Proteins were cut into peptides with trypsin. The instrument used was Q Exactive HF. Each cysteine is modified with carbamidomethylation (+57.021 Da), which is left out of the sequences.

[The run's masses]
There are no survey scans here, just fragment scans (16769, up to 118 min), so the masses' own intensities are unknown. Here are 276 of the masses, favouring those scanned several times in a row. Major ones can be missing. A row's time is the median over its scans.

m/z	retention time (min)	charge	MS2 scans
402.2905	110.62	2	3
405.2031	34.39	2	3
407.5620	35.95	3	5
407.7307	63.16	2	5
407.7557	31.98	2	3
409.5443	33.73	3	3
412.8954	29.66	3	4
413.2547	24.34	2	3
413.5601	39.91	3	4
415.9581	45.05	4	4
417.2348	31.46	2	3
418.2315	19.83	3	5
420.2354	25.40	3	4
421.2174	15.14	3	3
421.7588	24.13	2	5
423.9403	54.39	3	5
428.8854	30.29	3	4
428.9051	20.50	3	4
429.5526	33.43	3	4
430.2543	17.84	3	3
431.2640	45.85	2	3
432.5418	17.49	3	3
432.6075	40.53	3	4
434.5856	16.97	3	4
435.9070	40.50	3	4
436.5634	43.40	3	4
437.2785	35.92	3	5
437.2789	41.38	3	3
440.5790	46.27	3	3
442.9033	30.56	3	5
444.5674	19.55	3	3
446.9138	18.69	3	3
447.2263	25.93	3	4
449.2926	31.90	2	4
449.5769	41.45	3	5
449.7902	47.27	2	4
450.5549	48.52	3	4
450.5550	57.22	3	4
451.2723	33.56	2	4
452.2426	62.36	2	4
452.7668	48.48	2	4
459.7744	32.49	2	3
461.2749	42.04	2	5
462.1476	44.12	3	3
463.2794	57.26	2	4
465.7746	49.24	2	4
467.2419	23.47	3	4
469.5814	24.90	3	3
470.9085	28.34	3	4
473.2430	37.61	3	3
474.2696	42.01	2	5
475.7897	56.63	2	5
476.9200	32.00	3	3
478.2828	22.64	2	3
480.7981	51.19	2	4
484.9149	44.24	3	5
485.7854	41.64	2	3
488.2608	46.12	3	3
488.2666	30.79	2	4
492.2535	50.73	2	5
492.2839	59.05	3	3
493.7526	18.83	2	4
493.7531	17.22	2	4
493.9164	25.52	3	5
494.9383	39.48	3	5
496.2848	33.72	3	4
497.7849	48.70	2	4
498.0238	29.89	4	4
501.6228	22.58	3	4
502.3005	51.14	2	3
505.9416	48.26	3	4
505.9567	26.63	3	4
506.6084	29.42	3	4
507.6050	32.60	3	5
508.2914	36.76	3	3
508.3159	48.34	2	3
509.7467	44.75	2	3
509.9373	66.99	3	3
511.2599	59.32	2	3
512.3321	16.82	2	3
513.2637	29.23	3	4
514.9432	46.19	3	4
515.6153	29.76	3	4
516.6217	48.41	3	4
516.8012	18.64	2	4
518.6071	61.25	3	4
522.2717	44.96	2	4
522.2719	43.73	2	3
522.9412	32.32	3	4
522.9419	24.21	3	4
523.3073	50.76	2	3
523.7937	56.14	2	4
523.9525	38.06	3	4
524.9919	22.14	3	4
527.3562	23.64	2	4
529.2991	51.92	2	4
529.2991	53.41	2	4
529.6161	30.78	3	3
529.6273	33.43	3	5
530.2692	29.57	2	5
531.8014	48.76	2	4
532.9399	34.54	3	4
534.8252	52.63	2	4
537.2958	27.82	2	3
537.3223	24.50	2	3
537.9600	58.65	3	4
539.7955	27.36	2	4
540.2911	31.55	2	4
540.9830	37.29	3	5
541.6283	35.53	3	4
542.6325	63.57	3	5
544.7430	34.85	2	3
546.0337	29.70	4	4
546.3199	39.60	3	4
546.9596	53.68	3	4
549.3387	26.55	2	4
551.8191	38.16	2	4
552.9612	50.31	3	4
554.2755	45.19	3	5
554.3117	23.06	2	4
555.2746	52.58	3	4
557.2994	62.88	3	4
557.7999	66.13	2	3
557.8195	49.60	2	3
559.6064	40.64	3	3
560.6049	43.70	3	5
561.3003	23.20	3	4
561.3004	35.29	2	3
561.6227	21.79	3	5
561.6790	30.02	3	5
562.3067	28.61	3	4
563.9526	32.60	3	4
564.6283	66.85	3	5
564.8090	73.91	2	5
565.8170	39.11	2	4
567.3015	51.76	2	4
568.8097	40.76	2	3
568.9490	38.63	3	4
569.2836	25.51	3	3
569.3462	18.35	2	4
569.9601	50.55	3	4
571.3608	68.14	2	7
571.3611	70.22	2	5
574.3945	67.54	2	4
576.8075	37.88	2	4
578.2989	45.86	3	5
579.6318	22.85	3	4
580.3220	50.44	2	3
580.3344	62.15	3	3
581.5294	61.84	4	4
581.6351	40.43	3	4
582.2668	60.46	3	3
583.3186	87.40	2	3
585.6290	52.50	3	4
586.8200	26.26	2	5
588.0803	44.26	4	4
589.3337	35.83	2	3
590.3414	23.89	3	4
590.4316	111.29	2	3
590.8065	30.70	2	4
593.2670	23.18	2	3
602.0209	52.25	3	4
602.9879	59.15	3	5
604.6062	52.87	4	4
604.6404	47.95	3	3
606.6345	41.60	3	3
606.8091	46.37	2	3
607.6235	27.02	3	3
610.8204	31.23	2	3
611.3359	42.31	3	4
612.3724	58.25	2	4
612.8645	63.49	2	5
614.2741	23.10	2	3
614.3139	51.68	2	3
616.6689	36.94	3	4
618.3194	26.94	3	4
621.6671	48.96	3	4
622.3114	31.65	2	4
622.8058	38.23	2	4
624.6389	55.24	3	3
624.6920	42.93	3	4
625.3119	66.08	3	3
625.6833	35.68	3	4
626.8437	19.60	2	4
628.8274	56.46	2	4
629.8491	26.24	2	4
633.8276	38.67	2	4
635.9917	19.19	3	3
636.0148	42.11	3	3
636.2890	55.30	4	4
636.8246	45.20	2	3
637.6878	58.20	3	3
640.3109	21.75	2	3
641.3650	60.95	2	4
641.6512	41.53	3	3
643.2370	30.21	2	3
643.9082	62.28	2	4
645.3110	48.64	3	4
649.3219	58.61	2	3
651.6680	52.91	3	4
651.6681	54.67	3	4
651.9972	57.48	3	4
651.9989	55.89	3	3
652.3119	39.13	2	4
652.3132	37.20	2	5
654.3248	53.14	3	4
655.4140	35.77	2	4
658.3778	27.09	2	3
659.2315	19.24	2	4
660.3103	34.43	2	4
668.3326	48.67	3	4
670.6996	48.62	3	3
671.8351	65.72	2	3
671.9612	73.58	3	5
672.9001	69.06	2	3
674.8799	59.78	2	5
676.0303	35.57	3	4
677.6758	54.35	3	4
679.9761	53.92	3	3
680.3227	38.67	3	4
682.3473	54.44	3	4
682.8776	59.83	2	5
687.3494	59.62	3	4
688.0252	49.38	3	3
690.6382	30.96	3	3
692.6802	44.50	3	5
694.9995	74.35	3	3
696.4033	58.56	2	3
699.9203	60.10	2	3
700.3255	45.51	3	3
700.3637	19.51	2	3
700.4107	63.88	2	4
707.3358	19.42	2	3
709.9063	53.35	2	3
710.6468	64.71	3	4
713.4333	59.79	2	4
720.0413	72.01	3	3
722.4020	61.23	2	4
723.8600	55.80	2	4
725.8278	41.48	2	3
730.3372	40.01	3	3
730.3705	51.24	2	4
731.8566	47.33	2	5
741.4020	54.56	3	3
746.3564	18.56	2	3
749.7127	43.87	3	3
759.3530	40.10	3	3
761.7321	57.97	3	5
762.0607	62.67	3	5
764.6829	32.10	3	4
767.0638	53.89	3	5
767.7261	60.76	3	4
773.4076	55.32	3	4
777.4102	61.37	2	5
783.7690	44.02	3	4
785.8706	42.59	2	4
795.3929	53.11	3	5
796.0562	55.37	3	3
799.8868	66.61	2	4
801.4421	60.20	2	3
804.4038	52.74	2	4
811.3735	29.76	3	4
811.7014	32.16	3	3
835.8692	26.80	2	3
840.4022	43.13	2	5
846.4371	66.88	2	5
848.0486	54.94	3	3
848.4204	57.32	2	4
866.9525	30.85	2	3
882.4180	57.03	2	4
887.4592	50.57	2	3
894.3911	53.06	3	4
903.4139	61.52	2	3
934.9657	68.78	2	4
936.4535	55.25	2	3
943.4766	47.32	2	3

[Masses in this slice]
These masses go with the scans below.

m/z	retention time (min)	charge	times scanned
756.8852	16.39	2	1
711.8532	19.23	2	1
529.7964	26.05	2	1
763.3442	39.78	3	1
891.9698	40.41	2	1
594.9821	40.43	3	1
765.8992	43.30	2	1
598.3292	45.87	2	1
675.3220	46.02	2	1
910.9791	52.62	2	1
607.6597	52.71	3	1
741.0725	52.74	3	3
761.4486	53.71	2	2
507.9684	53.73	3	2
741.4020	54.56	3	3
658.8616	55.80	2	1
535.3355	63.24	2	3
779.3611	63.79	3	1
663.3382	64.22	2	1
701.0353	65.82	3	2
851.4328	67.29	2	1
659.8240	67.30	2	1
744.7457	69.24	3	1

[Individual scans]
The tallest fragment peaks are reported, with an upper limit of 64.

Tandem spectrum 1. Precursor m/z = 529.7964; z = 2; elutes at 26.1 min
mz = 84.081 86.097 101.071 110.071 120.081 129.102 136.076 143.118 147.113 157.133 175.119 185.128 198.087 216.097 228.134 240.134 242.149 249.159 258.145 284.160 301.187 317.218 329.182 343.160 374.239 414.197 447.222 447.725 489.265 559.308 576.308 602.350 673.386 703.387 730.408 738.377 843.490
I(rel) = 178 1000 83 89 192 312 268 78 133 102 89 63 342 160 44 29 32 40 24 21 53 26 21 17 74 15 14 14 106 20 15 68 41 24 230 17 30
Top hit: GSALGALN[Deamidated]GVAK [high]
Peak labels: immonium K-NH3 (84.081) | immonium L/I (86.097) | y1-H2O (129.102) | y1 (147.113) | int. AL-CO (157.133) | int. AL (185.128) | b3-H2O (198.087) | b3 (216.097) | int. GVA (228.134) | int. ALG (242.149) | a4 (301.187) | y3 (317.218) | b4 (329.182) | int. N[Deamidated]GVA (343.160) | y4 (374.239) | y5 (489.265) | y6 (602.350) | y7 (673.386) | y8 (730.408) | y9 (843.490)

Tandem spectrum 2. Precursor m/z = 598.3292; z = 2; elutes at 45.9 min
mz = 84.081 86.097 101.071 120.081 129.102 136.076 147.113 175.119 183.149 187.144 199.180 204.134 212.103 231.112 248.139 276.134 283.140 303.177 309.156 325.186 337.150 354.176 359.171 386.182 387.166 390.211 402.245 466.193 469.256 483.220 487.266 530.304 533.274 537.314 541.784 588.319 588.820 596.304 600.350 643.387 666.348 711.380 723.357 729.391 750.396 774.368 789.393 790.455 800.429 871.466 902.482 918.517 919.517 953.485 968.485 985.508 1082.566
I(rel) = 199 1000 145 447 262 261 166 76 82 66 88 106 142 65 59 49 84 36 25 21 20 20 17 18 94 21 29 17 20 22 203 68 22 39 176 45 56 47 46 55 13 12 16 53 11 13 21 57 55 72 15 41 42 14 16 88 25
Top hit: IPNAAELPWGK [high]
Peak labels: immonium K-NH3 (84.081) | immonium L/I (86.097) | y1-H2O (129.102) | y1 (147.113) | a2 (183.149) | y2 (204.134) | int. PN (212.103) | int. PNA (283.140) | b3 (325.186) | int. PNAA (354.176) | y3 (390.211) | y4-H2O (469.256) | int. PNAAE (483.220) | y4 (487.266) | y10-NH3²⁺ (533.274) | y10²⁺ (541.784) | b6 (596.304) | y5 (600.350) | y6-H2O (711.380) | y6 (729.391) | y7 (800.429) | y8 (871.466) | y9-NH3 (968.485) | y9 (985.508) | y10 (1082.566)

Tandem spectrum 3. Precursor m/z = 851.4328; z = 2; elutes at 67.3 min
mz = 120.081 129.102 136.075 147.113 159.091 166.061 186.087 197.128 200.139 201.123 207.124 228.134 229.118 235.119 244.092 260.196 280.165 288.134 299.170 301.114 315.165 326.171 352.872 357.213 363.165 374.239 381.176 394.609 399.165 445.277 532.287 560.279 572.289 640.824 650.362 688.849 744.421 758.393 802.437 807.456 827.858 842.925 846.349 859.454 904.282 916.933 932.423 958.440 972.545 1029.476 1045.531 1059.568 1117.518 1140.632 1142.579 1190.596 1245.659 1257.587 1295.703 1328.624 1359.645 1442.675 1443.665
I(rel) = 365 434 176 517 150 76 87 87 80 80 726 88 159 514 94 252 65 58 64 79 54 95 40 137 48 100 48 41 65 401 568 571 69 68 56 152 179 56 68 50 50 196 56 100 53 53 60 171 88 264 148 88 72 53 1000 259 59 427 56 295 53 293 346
Top hit: [Gln->pyro-Glu]-QLTPHPWDALDANLK [high]
Peak labels: y1-H2O (129.102) | y1 (147.113) | immonium W (159.091) | int. AN (186.087) | a2 (197.128) | int. NL-CO (200.139) | int. LD-CO (201.123) | int. PH-CO (207.124) | int. NL (228.134) | int. LD (229.118) | int. PH (235.119) | y2 (260.196) | int. ANL (299.170) | int. DAN (301.114) | b3 (326.171) | y3-NH3 (357.213) | y3 (374.239) | int. PWD (399.165) | y4 (445.277) | a5 (532.287) | b5 (560.279) | y12²⁺ (688.849) | y7 (744.421) | prec-NH3²⁺ (842.925) | y8 (859.454) | b8 (958.440) | b9 (1029.476) | y9 (1045.531) | b11 (1257.587) | b12 (1328.624) | b13 (1442.675)

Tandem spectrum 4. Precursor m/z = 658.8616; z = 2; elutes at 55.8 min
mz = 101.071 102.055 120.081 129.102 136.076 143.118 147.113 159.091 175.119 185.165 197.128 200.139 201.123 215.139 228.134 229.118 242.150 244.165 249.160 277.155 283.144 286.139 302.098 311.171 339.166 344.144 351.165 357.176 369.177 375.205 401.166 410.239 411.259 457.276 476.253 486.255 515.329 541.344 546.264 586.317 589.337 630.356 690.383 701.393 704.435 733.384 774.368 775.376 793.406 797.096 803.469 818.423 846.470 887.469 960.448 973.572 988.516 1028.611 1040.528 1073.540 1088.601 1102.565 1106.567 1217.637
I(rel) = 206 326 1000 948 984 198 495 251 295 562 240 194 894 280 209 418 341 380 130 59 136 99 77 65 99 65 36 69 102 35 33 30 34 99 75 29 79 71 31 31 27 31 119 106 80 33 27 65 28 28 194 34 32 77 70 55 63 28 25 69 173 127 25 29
Top hit: VEDGILTITMPK [high]
Peak labels: immonium E (102.055) | y1-H2O (129.102) | y1 (147.113) | a2 (201.123) | b2 (229.118) | y2 (244.165) | int. DGI (286.139) | int. EDG (302.098) | b3 (344.144) | y3 (375.205) | b4 (401.166) | y4 (476.253) | y5 (589.337) | y6 (690.383) | y7 (803.469) | y9 (973.572) | y10 (1088.601) | y11 (1217.637)

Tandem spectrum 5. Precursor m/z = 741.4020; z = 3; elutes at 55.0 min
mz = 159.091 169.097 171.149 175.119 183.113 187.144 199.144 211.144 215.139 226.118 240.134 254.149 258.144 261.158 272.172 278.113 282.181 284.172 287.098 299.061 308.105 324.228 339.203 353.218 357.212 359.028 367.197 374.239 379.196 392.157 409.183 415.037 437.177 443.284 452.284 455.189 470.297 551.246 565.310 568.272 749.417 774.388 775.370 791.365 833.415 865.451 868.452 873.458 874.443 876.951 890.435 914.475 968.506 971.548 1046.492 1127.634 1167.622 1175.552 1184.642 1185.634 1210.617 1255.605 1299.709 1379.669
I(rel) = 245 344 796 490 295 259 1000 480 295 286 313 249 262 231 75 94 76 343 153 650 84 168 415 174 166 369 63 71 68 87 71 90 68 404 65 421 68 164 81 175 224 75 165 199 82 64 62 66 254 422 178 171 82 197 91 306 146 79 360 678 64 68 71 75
Top hit: VVISAPAGNDLPTIVYN[Deamidated]VNHK [low]; or VVISAPAGNDLPTIVYNVN[Deamidated]HK [low]
The peaks do not settle the modification site.
Peak labels for the leading candidate: a2 (171.149) | b2 (199.144) | int. PAG (226.118) | int. APA (240.134) | y2 (284.172) | int. GND (287.098) | b5-H2O (452.284) | int. PAGND (455.189) | b5 (470.297) | int. PAGNDL (568.272) | y6 (775.370) | y7 (874.443) | y16²⁺ (876.951) | y10-H2O (1167.622) | y10 (1185.634)

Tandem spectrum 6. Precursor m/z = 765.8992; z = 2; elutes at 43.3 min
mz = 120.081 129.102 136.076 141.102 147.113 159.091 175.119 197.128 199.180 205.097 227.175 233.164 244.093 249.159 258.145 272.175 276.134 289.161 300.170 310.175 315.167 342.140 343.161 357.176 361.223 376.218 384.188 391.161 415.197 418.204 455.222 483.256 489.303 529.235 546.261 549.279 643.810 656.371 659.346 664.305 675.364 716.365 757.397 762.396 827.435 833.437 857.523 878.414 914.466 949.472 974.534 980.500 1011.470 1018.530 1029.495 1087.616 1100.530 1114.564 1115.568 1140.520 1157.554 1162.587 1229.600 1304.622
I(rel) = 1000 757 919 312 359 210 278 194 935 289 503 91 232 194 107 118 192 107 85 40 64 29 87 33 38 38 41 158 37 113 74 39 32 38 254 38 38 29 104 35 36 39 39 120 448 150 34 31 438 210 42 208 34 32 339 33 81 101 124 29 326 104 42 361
Top hit: no reliable match

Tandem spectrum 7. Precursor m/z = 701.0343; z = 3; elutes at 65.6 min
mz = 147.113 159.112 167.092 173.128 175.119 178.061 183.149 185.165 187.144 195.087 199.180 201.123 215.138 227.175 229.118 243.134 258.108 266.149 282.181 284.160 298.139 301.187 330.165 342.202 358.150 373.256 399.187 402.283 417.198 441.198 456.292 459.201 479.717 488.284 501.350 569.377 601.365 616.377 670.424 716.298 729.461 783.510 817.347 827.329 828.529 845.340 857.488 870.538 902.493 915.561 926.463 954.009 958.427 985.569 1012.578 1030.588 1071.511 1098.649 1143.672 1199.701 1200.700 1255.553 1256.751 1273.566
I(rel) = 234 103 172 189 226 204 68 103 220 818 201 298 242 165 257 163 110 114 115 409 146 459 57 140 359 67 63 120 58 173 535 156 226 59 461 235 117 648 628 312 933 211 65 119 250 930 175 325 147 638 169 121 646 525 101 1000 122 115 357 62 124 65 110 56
Top hit: GHYTEGAELIDSVLDVVRK [high]
Peak labels: y1 (147.113) | a2 (167.092) | b2 (195.087) | int. LI-CO (199.180) | int. ID-CO (201.123) | int. EL-CO (215.138) | int. LI (227.175) | int. ID (229.118) | int. EL (243.134) | int. EGA (258.108) | int. LID (342.202) | b3 (358.150) | y3 (402.283) | b4 (459.201) | b9²⁺ (479.717) | y4 (501.350) | y5 (616.377) | b7 (716.298) | y6 (729.461) | a8 (817.347) | b8-H2O (827.329) | y7 (828.529) | b8 (845.340) | y8 (915.561) | y17²⁺ (954.009) | b9 (958.427) | y9-H2O (1012.578) | y9 (1030.588) | b10 (1071.511) | y10 (1143.672) | b12-H2O (1255.553) | y11 (1256.751) | b12 (1273.566)

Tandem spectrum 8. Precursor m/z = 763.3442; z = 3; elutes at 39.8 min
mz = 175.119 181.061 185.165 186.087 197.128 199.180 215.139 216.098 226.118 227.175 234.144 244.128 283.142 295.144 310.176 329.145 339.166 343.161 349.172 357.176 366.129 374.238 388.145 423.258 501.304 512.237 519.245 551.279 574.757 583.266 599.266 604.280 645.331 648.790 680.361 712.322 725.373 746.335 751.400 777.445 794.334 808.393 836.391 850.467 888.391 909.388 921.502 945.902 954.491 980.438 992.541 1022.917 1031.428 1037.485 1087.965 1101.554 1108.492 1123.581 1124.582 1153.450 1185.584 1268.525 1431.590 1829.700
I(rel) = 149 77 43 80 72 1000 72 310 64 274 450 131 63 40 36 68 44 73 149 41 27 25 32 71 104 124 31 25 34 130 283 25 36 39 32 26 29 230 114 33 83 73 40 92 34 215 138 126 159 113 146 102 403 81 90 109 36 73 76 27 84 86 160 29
Top hit: IIGDNTDKYCQAYFSYDSK [high]
Peak labels: a2 (199.180) | int. NT (216.098) | b2 (227.175) | y2 (234.144) | int. DK (244.128) | y3 (349.172) | int. SYD (366.129) | int. GDNT (388.145) | y4 (512.237) | y5 (599.266) | b7-NH3 (712.322) | y6 (746.335) | y14²⁺ (888.391) | y8 (980.438) | y17-NH3²⁺ (1022.917) | y17²⁺ (1031.428) | y18²⁺ (1087.965) | y9 (1108.492) | y10 (1268.525) | y11 (1431.590)

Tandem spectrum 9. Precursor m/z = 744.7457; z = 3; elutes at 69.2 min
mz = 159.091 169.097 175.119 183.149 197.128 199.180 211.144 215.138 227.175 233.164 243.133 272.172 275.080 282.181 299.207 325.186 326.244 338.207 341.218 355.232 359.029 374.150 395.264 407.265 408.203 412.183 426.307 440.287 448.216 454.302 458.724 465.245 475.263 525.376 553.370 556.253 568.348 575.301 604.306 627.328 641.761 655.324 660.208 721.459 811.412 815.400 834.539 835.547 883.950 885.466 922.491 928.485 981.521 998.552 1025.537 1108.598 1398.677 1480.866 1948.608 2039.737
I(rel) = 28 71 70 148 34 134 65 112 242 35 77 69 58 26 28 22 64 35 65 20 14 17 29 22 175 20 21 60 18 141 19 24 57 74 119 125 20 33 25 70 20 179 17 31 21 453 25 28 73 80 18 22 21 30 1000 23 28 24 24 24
Top hit: LLVAGVPALCNVPIPNEAAGTR [high]
Peak labels: int. PA (169.097) | y1 (175.119) | int. PI-CO (183.149) | int. VP (197.128) | a2 (199.180) | int. PI (211.144) | b2 (227.175) | int. CN (275.080) | int. PAL (282.181) | int. IPN (325.186) | b3 (326.244) | int. LVAG (341.218) | int. CNV (374.150) | int. VPIP (407.265) | y8²⁺ (408.203) | int. PNEA (412.183) | a5 (426.307) | b5 (454.302) | y5 (475.263) | a6 (525.376) | b6 (553.370) | int. PALCN (556.253) | y6 (604.306) | int. PALCNV (655.324) | b8 (721.459) | y8 (815.400) | b9 (834.539) | y9 (928.485) | y10 (1025.537) | y13 (1398.677)

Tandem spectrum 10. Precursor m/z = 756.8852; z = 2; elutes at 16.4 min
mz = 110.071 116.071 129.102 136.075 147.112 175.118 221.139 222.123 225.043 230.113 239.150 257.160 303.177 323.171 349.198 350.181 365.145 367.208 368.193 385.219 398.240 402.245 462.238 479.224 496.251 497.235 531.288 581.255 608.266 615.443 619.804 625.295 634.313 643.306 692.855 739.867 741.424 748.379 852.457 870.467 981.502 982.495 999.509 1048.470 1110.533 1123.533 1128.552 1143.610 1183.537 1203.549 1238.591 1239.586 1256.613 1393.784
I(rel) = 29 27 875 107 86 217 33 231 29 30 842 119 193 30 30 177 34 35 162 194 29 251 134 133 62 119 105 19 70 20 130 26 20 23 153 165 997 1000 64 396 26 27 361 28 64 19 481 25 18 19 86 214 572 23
Top hit: QKQEEEPLEVQR [high]
Peak labels: y1 (175.118) | b2-H2O (239.150) | b2 (257.160) | y2 (303.177) | b3-H2O (367.208) | b3-NH3 (368.193) | b3 (385.219) | y3 (402.245) | b4-H2O (496.251) | b4-NH3 (497.235) | y4 (531.288) | y10-H2O²⁺ (619.804) | b5-H2O (625.295) | b5 (643.306) | y11²⁺ (692.855) | y6 (741.424) | prec-NH3²⁺ (748.379) | y7-H2O (852.457) | y7 (870.467) | y8-H2O (981.502) | y8 (999.509) | y9-H2O (1110.533) | y9 (1128.552) | y10-H2O (1238.591) | y10-NH3 (1239.586) | y10 (1256.613)

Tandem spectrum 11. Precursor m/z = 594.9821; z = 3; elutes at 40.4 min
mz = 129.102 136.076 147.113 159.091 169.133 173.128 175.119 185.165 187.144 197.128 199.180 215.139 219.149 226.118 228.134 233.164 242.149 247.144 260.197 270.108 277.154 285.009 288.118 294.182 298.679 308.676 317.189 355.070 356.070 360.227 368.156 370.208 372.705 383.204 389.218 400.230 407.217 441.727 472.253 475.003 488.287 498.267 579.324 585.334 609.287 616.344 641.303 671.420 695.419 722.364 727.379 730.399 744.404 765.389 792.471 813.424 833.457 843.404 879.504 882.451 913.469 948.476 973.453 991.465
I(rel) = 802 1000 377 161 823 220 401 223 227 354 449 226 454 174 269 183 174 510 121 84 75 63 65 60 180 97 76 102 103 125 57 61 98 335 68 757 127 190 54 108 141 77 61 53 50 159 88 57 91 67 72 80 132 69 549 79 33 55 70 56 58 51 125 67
Top hit: VFLQQQCSPVPVPQR [high]
Peak labels: y1 (175.119) | a2 (219.149) | b2 (247.144) | int. PVP (294.182) | y5²⁺ (298.679) | b3 (360.227) | int. LQQ (370.208) | y3-NH3 (383.204) | int. FLQ (389.218) | y3 (400.230) | b4 (488.287) | int. LQQQ (498.267) | y5-NH3 (579.324) | b5 (616.344) | y6 (695.419) | b6-NH3 (727.379) | b6 (744.404) | y7 (792.471) | y8 (879.504) | b8-H2O (973.453) | b8 (991.465)

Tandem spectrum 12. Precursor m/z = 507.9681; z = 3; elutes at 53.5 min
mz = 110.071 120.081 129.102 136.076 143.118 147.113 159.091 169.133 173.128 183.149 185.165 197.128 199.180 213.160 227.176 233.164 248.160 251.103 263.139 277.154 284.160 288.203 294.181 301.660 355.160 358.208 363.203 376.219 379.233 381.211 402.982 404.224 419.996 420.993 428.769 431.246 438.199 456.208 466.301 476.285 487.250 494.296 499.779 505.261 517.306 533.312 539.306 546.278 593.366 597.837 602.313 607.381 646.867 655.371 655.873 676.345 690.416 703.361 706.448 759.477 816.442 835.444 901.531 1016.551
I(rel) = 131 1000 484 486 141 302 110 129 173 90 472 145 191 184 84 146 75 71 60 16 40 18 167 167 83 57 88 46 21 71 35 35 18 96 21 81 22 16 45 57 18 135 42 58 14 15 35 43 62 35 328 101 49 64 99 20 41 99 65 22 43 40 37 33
Top hit: VLPPVSILTPEQTK [high]
Peak labels: y1-H2O (129.102) | y1 (147.113) | a2 (185.165) | b2 (213.160) | y2 (248.160) | int. PVS (284.160) | int. PPV (294.181) | y5²⁺ (301.660) | int. PEQ (355.160) | y3-H2O (358.208) | y3 (376.219) | int. PPVS (381.211) | int. TPEQ (456.208) | y4-H2O (487.250) | int. PPVSI (494.296) | y9-H2O²⁺ (499.779) | y4 (505.261) | b6 (593.366) | y11-H2O²⁺ (597.837) | y5 (602.313) | int. PPVSIL (607.381) | y12²⁺ (655.371) | y12²⁺ 13C (655.873) | y6 (703.361) | b7 (706.448) | y7 (816.442)

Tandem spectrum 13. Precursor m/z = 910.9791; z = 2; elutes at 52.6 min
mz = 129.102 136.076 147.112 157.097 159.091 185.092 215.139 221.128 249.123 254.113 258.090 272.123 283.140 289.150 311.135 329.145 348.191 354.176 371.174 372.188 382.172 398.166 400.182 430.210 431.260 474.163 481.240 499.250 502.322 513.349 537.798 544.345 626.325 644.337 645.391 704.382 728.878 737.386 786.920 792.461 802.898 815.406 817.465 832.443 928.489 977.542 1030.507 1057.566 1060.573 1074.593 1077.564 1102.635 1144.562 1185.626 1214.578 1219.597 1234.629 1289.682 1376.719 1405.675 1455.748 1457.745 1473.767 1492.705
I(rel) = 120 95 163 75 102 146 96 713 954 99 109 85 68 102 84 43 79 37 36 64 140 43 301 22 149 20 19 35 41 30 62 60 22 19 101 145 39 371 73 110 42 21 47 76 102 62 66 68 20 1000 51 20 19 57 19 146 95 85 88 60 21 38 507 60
Top hit: TFVPSSQPGQFTLGNIK [high]
Peak labels: y1-H2O (129.102) | y1 (147.112) | int. PS-CO (157.097) | int. PS (185.092) | int. TL (215.139) | a2 (221.128) | b2 (249.123) | int. PSS-H2O (254.113) | int. PSS (272.123) | int. QPG (283.140) | b3 (348.191) | int. PSSQ (400.182) | int. PGQF (430.210) | y4 (431.260) | y10²⁺ (537.798) | y5 (544.345) | int. PGQFTL (644.337) | y6 (645.391) | y14-NH3²⁺ (728.878) | y14²⁺ (737.386) | y15²⁺ (786.920) | y7 (792.461) | y9 (977.542) | y10-NH3 (1057.566) | y10 (1074.593) | y11-NH3 (1185.626) | y12 (1289.682) | y13 (1376.719) | y14-H2O (1455.748) | y14 (1473.767)

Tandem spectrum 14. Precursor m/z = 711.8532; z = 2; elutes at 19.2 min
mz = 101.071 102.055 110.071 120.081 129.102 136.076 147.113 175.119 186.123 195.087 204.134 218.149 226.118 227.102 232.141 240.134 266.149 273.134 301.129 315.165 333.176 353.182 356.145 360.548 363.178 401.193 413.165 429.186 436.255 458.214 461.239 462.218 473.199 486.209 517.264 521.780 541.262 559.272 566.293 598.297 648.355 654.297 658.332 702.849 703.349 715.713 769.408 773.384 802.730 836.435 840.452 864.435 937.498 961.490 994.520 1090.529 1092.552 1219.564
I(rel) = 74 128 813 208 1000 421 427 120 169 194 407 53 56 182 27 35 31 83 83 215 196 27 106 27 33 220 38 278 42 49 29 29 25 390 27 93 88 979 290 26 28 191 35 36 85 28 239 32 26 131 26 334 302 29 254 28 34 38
Top hit: GAYHGPAPIPEEGK [high]
Peak labels: a2 (101.071) | immonium E (102.055) | immonium H (110.071) | y1-H2O (129.102) | immonium Y (136.076) | y1 (147.113) | y2-H2O (186.123) | int. HG (195.087) | y2 (204.134) | int. GPA (226.118) | int. PE (227.102) | int. PAP (266.149) | int. YH-CO (273.134) | int. YH (301.129) | y3-H2O (315.165) | y3 (333.176) | int. PEE (356.145) | int. HGPA (363.178) | a4 (401.193) | int. PEEG (413.165) | b4 (429.186) | a5 (458.214) | y4 (462.218) | b5 (486.209) | y5-H2O (541.262) | y5 (559.272) | y11²⁺ (566.293) | b7 (654.297) | prec-H2O²⁺ (702.849) | y7 (769.408) | a9 (836.435) | y8 (840.452) | b9 (864.435) | y9 (937.498) | b10 (961.490) | y10 (994.520) | b11 (1090.529) | b12 (1219.564)

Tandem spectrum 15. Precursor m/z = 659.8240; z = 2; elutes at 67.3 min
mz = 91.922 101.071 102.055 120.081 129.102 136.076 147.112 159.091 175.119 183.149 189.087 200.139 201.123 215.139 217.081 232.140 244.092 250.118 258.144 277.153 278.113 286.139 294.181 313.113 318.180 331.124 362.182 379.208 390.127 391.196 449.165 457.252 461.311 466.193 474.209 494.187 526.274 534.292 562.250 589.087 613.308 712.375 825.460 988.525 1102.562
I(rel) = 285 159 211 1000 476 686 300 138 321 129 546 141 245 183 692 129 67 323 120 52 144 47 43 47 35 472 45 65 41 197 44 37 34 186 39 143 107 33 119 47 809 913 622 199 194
Top hit: SENYLVSFFGR [high]
Peak labels: immonium E (102.055) | immonium F (120.081) | immonium Y (136.076) | y1 (175.119) | a2 (189.087) | b2 (217.081) | y2 (232.140) | int. EN (244.092) | int. NY-CO (250.118) | int. YL (277.153) | int. NY (278.113) | b3-H2O (313.113) | b3 (331.124) | y3-NH3 (362.182) | y3 (379.208) | int. NYL (391.196) | a4 (466.193) | b4 (494.187) | y4 (526.274) | y5 (613.308) | y6 (712.375) | y7 (825.460) | y8 (988.525) | y9 (1102.562)

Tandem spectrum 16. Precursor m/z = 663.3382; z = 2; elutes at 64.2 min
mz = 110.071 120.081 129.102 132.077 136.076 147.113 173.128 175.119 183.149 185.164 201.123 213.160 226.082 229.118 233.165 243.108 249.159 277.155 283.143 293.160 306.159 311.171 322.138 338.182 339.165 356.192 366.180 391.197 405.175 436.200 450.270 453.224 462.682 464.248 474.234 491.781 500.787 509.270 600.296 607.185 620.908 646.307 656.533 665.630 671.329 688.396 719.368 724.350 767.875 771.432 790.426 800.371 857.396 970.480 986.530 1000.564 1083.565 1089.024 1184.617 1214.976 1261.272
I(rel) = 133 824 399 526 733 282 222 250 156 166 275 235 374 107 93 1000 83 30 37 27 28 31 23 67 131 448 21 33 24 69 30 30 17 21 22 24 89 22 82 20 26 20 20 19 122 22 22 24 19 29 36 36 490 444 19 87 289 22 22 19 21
Top hit: NQLLGEAFFMR [high]
Peak labels: immonium F (120.081) | y1 (175.119) | b2-NH3 (226.082) | b2 (243.108) | y2 (306.159) | b3-H2O (338.182) | b3-NH3 (339.165) | b3 (356.192) | int. AFF (366.180) | int. GEAF (405.175) | y3-NH3 (436.200) | y3 (453.224) | b5-NH3 (509.270) | y4 (600.296) | y5 (671.329) | y6 (800.371) | y7 (857.396) | y8 (970.480) | y9 (1083.565)

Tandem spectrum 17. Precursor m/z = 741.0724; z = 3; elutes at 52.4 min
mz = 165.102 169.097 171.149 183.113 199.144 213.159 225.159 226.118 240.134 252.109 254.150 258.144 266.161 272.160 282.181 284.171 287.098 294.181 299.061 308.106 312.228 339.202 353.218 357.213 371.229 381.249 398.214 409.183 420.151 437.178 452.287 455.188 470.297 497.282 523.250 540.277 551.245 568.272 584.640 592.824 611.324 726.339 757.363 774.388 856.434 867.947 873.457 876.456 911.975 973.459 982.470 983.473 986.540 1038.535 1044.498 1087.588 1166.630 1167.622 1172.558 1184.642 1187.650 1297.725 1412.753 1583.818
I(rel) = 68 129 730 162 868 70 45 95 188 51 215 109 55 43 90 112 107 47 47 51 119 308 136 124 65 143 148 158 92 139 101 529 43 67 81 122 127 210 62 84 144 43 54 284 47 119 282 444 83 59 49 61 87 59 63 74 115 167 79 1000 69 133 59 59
Top hit: VVISAPAGNDLPTIVYNVNHK [high]
Peak labels: int. AP (169.097) | a2 (171.149) | b2 (199.144) | int. VI (213.159) | int. PAG (226.118) | int. APA (240.134) | int. NH (252.109) | int. ISA-H2O (254.150) | y2-H2O (266.161) | int. ISA (272.160) | y2 (284.171) | int. GND (287.098) | b3 (312.228) | int. VISA (371.229) | b4-H2O (381.249) | y3 (398.214) | b5-H2O (452.287) | int. PAGND (455.188) | b5 (470.297) | y4 (497.282) | int. PAGNDL (568.272) | y10²⁺ (592.824) | y5 (611.324) | y6-NH3 (757.363) | y6 (774.388) | y7-NH3 (856.434) | y16-NH3²⁺ (867.947) | y7 (873.457) | y16²⁺ (876.456) | y17²⁺ (911.975) | y8 (986.540) | y9 (1087.588) | y10-H2O (1166.630) | y10-NH3 (1167.622) | y10 (1184.642) | y11 (1297.725) | y12 (1412.753) | y14 (1583.818)

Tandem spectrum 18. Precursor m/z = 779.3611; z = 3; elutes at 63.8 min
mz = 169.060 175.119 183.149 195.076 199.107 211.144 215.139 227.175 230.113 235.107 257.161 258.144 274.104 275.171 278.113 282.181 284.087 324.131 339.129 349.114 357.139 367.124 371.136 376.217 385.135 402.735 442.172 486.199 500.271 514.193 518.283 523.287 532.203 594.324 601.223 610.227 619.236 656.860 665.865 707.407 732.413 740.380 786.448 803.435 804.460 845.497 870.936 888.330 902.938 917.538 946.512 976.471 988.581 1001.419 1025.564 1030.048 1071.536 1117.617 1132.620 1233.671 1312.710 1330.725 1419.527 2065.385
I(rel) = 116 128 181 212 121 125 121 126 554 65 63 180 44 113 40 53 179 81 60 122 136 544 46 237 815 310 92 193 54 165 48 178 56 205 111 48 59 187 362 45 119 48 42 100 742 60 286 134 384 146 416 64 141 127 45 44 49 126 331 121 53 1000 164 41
Top hit: [Gln->pyro-Glu]-QGDTFSCM[Oxidation]VGHEALPLAFTQK [high]
Peak labels: b2 (169.060) | int. LP-CO (183.149) | int. LP (211.144) | int. TQ (230.113) | int. FS (235.107) | y2-H2O (257.161) | y2-NH3 (258.144) | int. GDT (274.104) | y2 (275.171) | int. ALP (282.181) | b3 (284.087) | int. GHE (324.131) | a4 (357.139) | b4-H2O (367.124) | y3 (376.217) | b4 (385.135) | y7²⁺ (402.735) | b5-H2O (514.193) | y4 (523.287) | b5 (532.203) | y5 (594.324) | b6-H2O (601.223) | b11²⁺ (610.227) | b6 (619.236) | y6 (707.407) | y7-H2O (786.448) | y7 (804.460) | y16-CH4SO²⁺ (870.936) | y16²⁺ (902.938) | y8 (917.538) | y17²⁺ (976.471) | y9 (988.581) | y10 (1117.617) | b13 (1419.527)

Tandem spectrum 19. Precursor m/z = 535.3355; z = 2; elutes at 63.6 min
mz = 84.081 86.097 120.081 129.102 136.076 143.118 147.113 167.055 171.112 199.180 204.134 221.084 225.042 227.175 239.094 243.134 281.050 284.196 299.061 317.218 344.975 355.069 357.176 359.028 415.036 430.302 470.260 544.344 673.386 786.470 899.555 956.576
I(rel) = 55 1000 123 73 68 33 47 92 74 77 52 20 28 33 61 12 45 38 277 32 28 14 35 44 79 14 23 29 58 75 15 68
Top hit: IGIIENLLGK [high]
Peak labels: immonium K-NH3 (84.081) | immonium L/I (86.097) | y1-H2O (129.102) | a2 (143.118) | y1 (147.113) | b2 (171.112) | int. II-CO (199.180) | y2 (204.134) | int. II (227.175) | int. IE (243.134) | b3 (284.196) | y3 (317.218) | int. IEN (357.176) | y4 (430.302) | int. IIEN (470.260) | y5 (544.344) | y6 (673.386) | y7 (786.470) | y8 (899.555) | y9 (956.576)

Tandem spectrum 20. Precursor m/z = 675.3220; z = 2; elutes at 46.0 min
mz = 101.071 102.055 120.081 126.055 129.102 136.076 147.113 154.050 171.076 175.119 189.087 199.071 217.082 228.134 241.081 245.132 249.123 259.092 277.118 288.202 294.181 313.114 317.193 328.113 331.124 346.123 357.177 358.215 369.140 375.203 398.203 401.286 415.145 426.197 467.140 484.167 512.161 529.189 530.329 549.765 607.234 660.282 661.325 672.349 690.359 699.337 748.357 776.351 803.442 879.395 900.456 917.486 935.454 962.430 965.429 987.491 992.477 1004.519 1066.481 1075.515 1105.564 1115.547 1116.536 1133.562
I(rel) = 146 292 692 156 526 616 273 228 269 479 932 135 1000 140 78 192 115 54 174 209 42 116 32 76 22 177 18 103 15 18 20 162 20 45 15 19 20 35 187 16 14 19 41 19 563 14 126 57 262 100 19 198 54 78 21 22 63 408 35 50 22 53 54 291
Top hit: SEESNLCELLR [high]
Peak labels: immonium E (102.055) | y1 (175.119) | a2 (189.087) | b2-H2O (199.071) | b2 (217.082) | int. NL (228.134) | int. EE-H2O (241.081) | int. EE (259.092) | y2 (288.202) | int. ESN-H2O (313.114) | b3-H2O (328.113) | int. ESN (331.124) | b3 (346.123) | y3 (401.286) | b4-H2O (415.145) | b5-H2O (529.189) | y4 (530.329) | b6 (660.282) | y5-H2O (672.349) | y5 (690.359) | y6 (803.442) | y7-NH3 (900.456) | y7 (917.486) | y8-NH3 (987.491) | y8 (1004.519) | y9-H2O (1115.547) | y9-NH3 (1116.536) | y9 (1133.562)
Likely interfering peptide: MIILMGSATDAAR [z=2] - b2 (245.132) | y3 (317.193) | b3 (358.215) | y8 (748.357) | y9 (879.395) | y10 (992.477) | y11 (1105.564)

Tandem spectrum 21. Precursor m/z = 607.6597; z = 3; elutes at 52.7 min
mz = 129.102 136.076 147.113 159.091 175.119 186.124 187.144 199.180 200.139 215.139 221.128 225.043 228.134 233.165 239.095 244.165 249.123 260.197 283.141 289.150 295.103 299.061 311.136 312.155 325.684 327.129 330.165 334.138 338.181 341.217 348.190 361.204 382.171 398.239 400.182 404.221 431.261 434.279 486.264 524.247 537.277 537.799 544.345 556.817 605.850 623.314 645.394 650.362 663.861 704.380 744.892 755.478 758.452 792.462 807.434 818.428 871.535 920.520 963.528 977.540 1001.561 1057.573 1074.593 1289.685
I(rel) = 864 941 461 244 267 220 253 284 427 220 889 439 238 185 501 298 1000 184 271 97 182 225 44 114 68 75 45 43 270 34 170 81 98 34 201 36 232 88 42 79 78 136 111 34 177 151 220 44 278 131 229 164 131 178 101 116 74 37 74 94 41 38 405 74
The same neutral mass as scan 13, in a different charge state and at about the same time. The peaks in common include that scan's y4, y5, y6, y7, y9, y10, y10²⁺ and y12.
Top hit: TFVPSSQPGQFTLGNIK [high]
Peak labels: y1-H2O (129.102) | y1 (147.113) | a2 (221.128) | b2 (249.123) | y2 (260.197) | int. QPG (283.141) | b3 (348.190) | int. LGNI (398.239) | int. PSSQ (400.182) | y4 (431.261) | y10²⁺ (537.799) | y5 (544.345) | y6 (645.394) | y7 (792.462) | y8 (920.520) | y9 (977.540) | y10-NH3 (1057.573) | y10 (1074.593) | y12 (1289.685)

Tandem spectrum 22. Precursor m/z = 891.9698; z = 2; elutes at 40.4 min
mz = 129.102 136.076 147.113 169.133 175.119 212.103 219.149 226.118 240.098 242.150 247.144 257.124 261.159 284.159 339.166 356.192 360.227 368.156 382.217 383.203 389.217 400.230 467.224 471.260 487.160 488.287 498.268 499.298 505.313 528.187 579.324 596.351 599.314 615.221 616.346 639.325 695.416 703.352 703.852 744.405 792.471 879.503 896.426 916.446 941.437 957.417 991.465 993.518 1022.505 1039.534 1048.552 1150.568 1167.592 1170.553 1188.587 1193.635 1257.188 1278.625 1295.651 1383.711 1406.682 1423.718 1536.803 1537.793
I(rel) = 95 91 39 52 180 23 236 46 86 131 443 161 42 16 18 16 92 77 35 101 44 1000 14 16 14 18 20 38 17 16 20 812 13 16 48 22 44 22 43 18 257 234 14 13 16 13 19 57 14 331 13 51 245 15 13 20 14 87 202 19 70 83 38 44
Same neutral mass as scan 11, at another charge and at about the same time. Shared peaks include that scan's b5, b6, b8, y1, y3, y6, y7 and y8.
Top hit: VFLQQQCSPVPVPQR [high]
Peak labels: y1 (175.119) | a2 (219.149) | int. PQ (226.118) | int. LQ (242.150) | b2 (247.144) | int. QQ (257.124) | int. FL (261.159) | int. SPV (284.159) | b3 (360.227) | y3-H2O (382.217) | y3-NH3 (383.203) | int. FLQ (389.217) | y3 (400.230) | b4-NH3 (471.260) | b4 (488.287) | int. LQQQ (498.268) | y4 (499.298) | y5-NH3 (579.324) | y5 (596.351) | b5-NH3 (599.314) | b5 (616.346) | y11-H2O²⁺ (639.325) | y6 (695.416) | y12-H2O²⁺ (703.352) | b6 (744.405) | y7 (792.471) | y8 (879.503) | b8 (991.465) | y9-NH3 (1022.505) | y9 (1039.534) | y10-NH3 (1150.568) | y10 (1167.592) | b10-NH3 (1170.553) | y11-NH3 (1278.625) | y11 (1295.651) | b12 (1383.711) | y12-NH3 (1406.682) | y12 (1423.718) | y13 (1536.803)

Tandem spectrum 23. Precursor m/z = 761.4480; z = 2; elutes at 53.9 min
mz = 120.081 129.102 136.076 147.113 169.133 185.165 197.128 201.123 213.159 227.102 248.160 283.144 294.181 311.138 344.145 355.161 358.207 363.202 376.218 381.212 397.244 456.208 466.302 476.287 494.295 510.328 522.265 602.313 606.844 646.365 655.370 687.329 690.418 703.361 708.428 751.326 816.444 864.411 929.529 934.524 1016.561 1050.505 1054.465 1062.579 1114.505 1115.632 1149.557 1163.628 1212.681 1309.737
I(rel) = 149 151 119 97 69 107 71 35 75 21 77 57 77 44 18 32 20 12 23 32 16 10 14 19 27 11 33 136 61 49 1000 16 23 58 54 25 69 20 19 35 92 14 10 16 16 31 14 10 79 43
The same neutral mass as scan 12, at another charge and at about the same time. Recurring here: scan 12's b2, y1, y2, y3, y5, y6, y7 and y12²⁺.
Top hit: VLPPVSILTPEQTK [high]
Peak labels: y1-H2O (129.102) | y1 (147.113) | int. PV-CO (169.133) | a2 (185.165) | int. PV (197.128) | int. SI (201.123) | b2 (213.159) | int. PE (227.102) | y2 (248.160) | int. PPV (294.181) | int. PEQ (355.161) | y3-H2O (358.207) | y3 (376.218) | int. PPVS (381.212) | int. PVSI (397.244) | int. TPEQ (456.208) | int. PPVSI (494.295) | int. PVSIL (510.328) | y5 (602.313) | y11²⁺ (606.844) | y12-H2O²⁺ (646.365) | y12²⁺ (655.370) | y6 (703.361) | y7 (816.444) | y8 (929.529) | y9 (1016.561) | y10 (1115.632) | y11 (1212.681) | y12 (1309.737)

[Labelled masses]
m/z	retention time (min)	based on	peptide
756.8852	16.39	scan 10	QKQEEEPLEVQR
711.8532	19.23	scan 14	GAYHGPAPIPEEGK
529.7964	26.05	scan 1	GSALGALN[Deamidated]GVAK
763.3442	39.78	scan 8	IIGDNTDKYCQAYFSYDSK
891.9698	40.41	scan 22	VFLQQQCSPVPVPQR
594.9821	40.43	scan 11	VFLQQQCSPVPVPQR
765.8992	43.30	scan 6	no label
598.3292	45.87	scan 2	IPNAAELPWGK
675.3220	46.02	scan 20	SEESNLCELLR
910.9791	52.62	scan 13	TFVPSSQPGQFTLGNIK
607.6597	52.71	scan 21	TFVPSSQPGQFTLGNIK
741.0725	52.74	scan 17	VVISAPAGNDLPTIVYNVNHK
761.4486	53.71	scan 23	VLPPVSILTPEQTK
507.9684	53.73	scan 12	VLPPVSILTPEQTK
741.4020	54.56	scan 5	VVISAPAGNDLPTIVYN[Deamidated]VNHK (site uncertain)
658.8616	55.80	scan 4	VEDGILTITMPK
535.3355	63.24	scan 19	IGIIENLLGK
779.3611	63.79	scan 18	[Gln->pyro-Glu]-QGDTFSCM[Oxidation]VGHEALPLAFTQK
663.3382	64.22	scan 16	NQLLGEAFFMR
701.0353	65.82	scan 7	GHYTEGAELIDSVLDVVRK
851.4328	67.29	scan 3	[Gln->pyro-Glu]-QLTPHPWDALDANLK
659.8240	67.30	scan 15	SENYLVSFFGR
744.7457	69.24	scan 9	LLVAGVPALCNVPIPNEAAGTR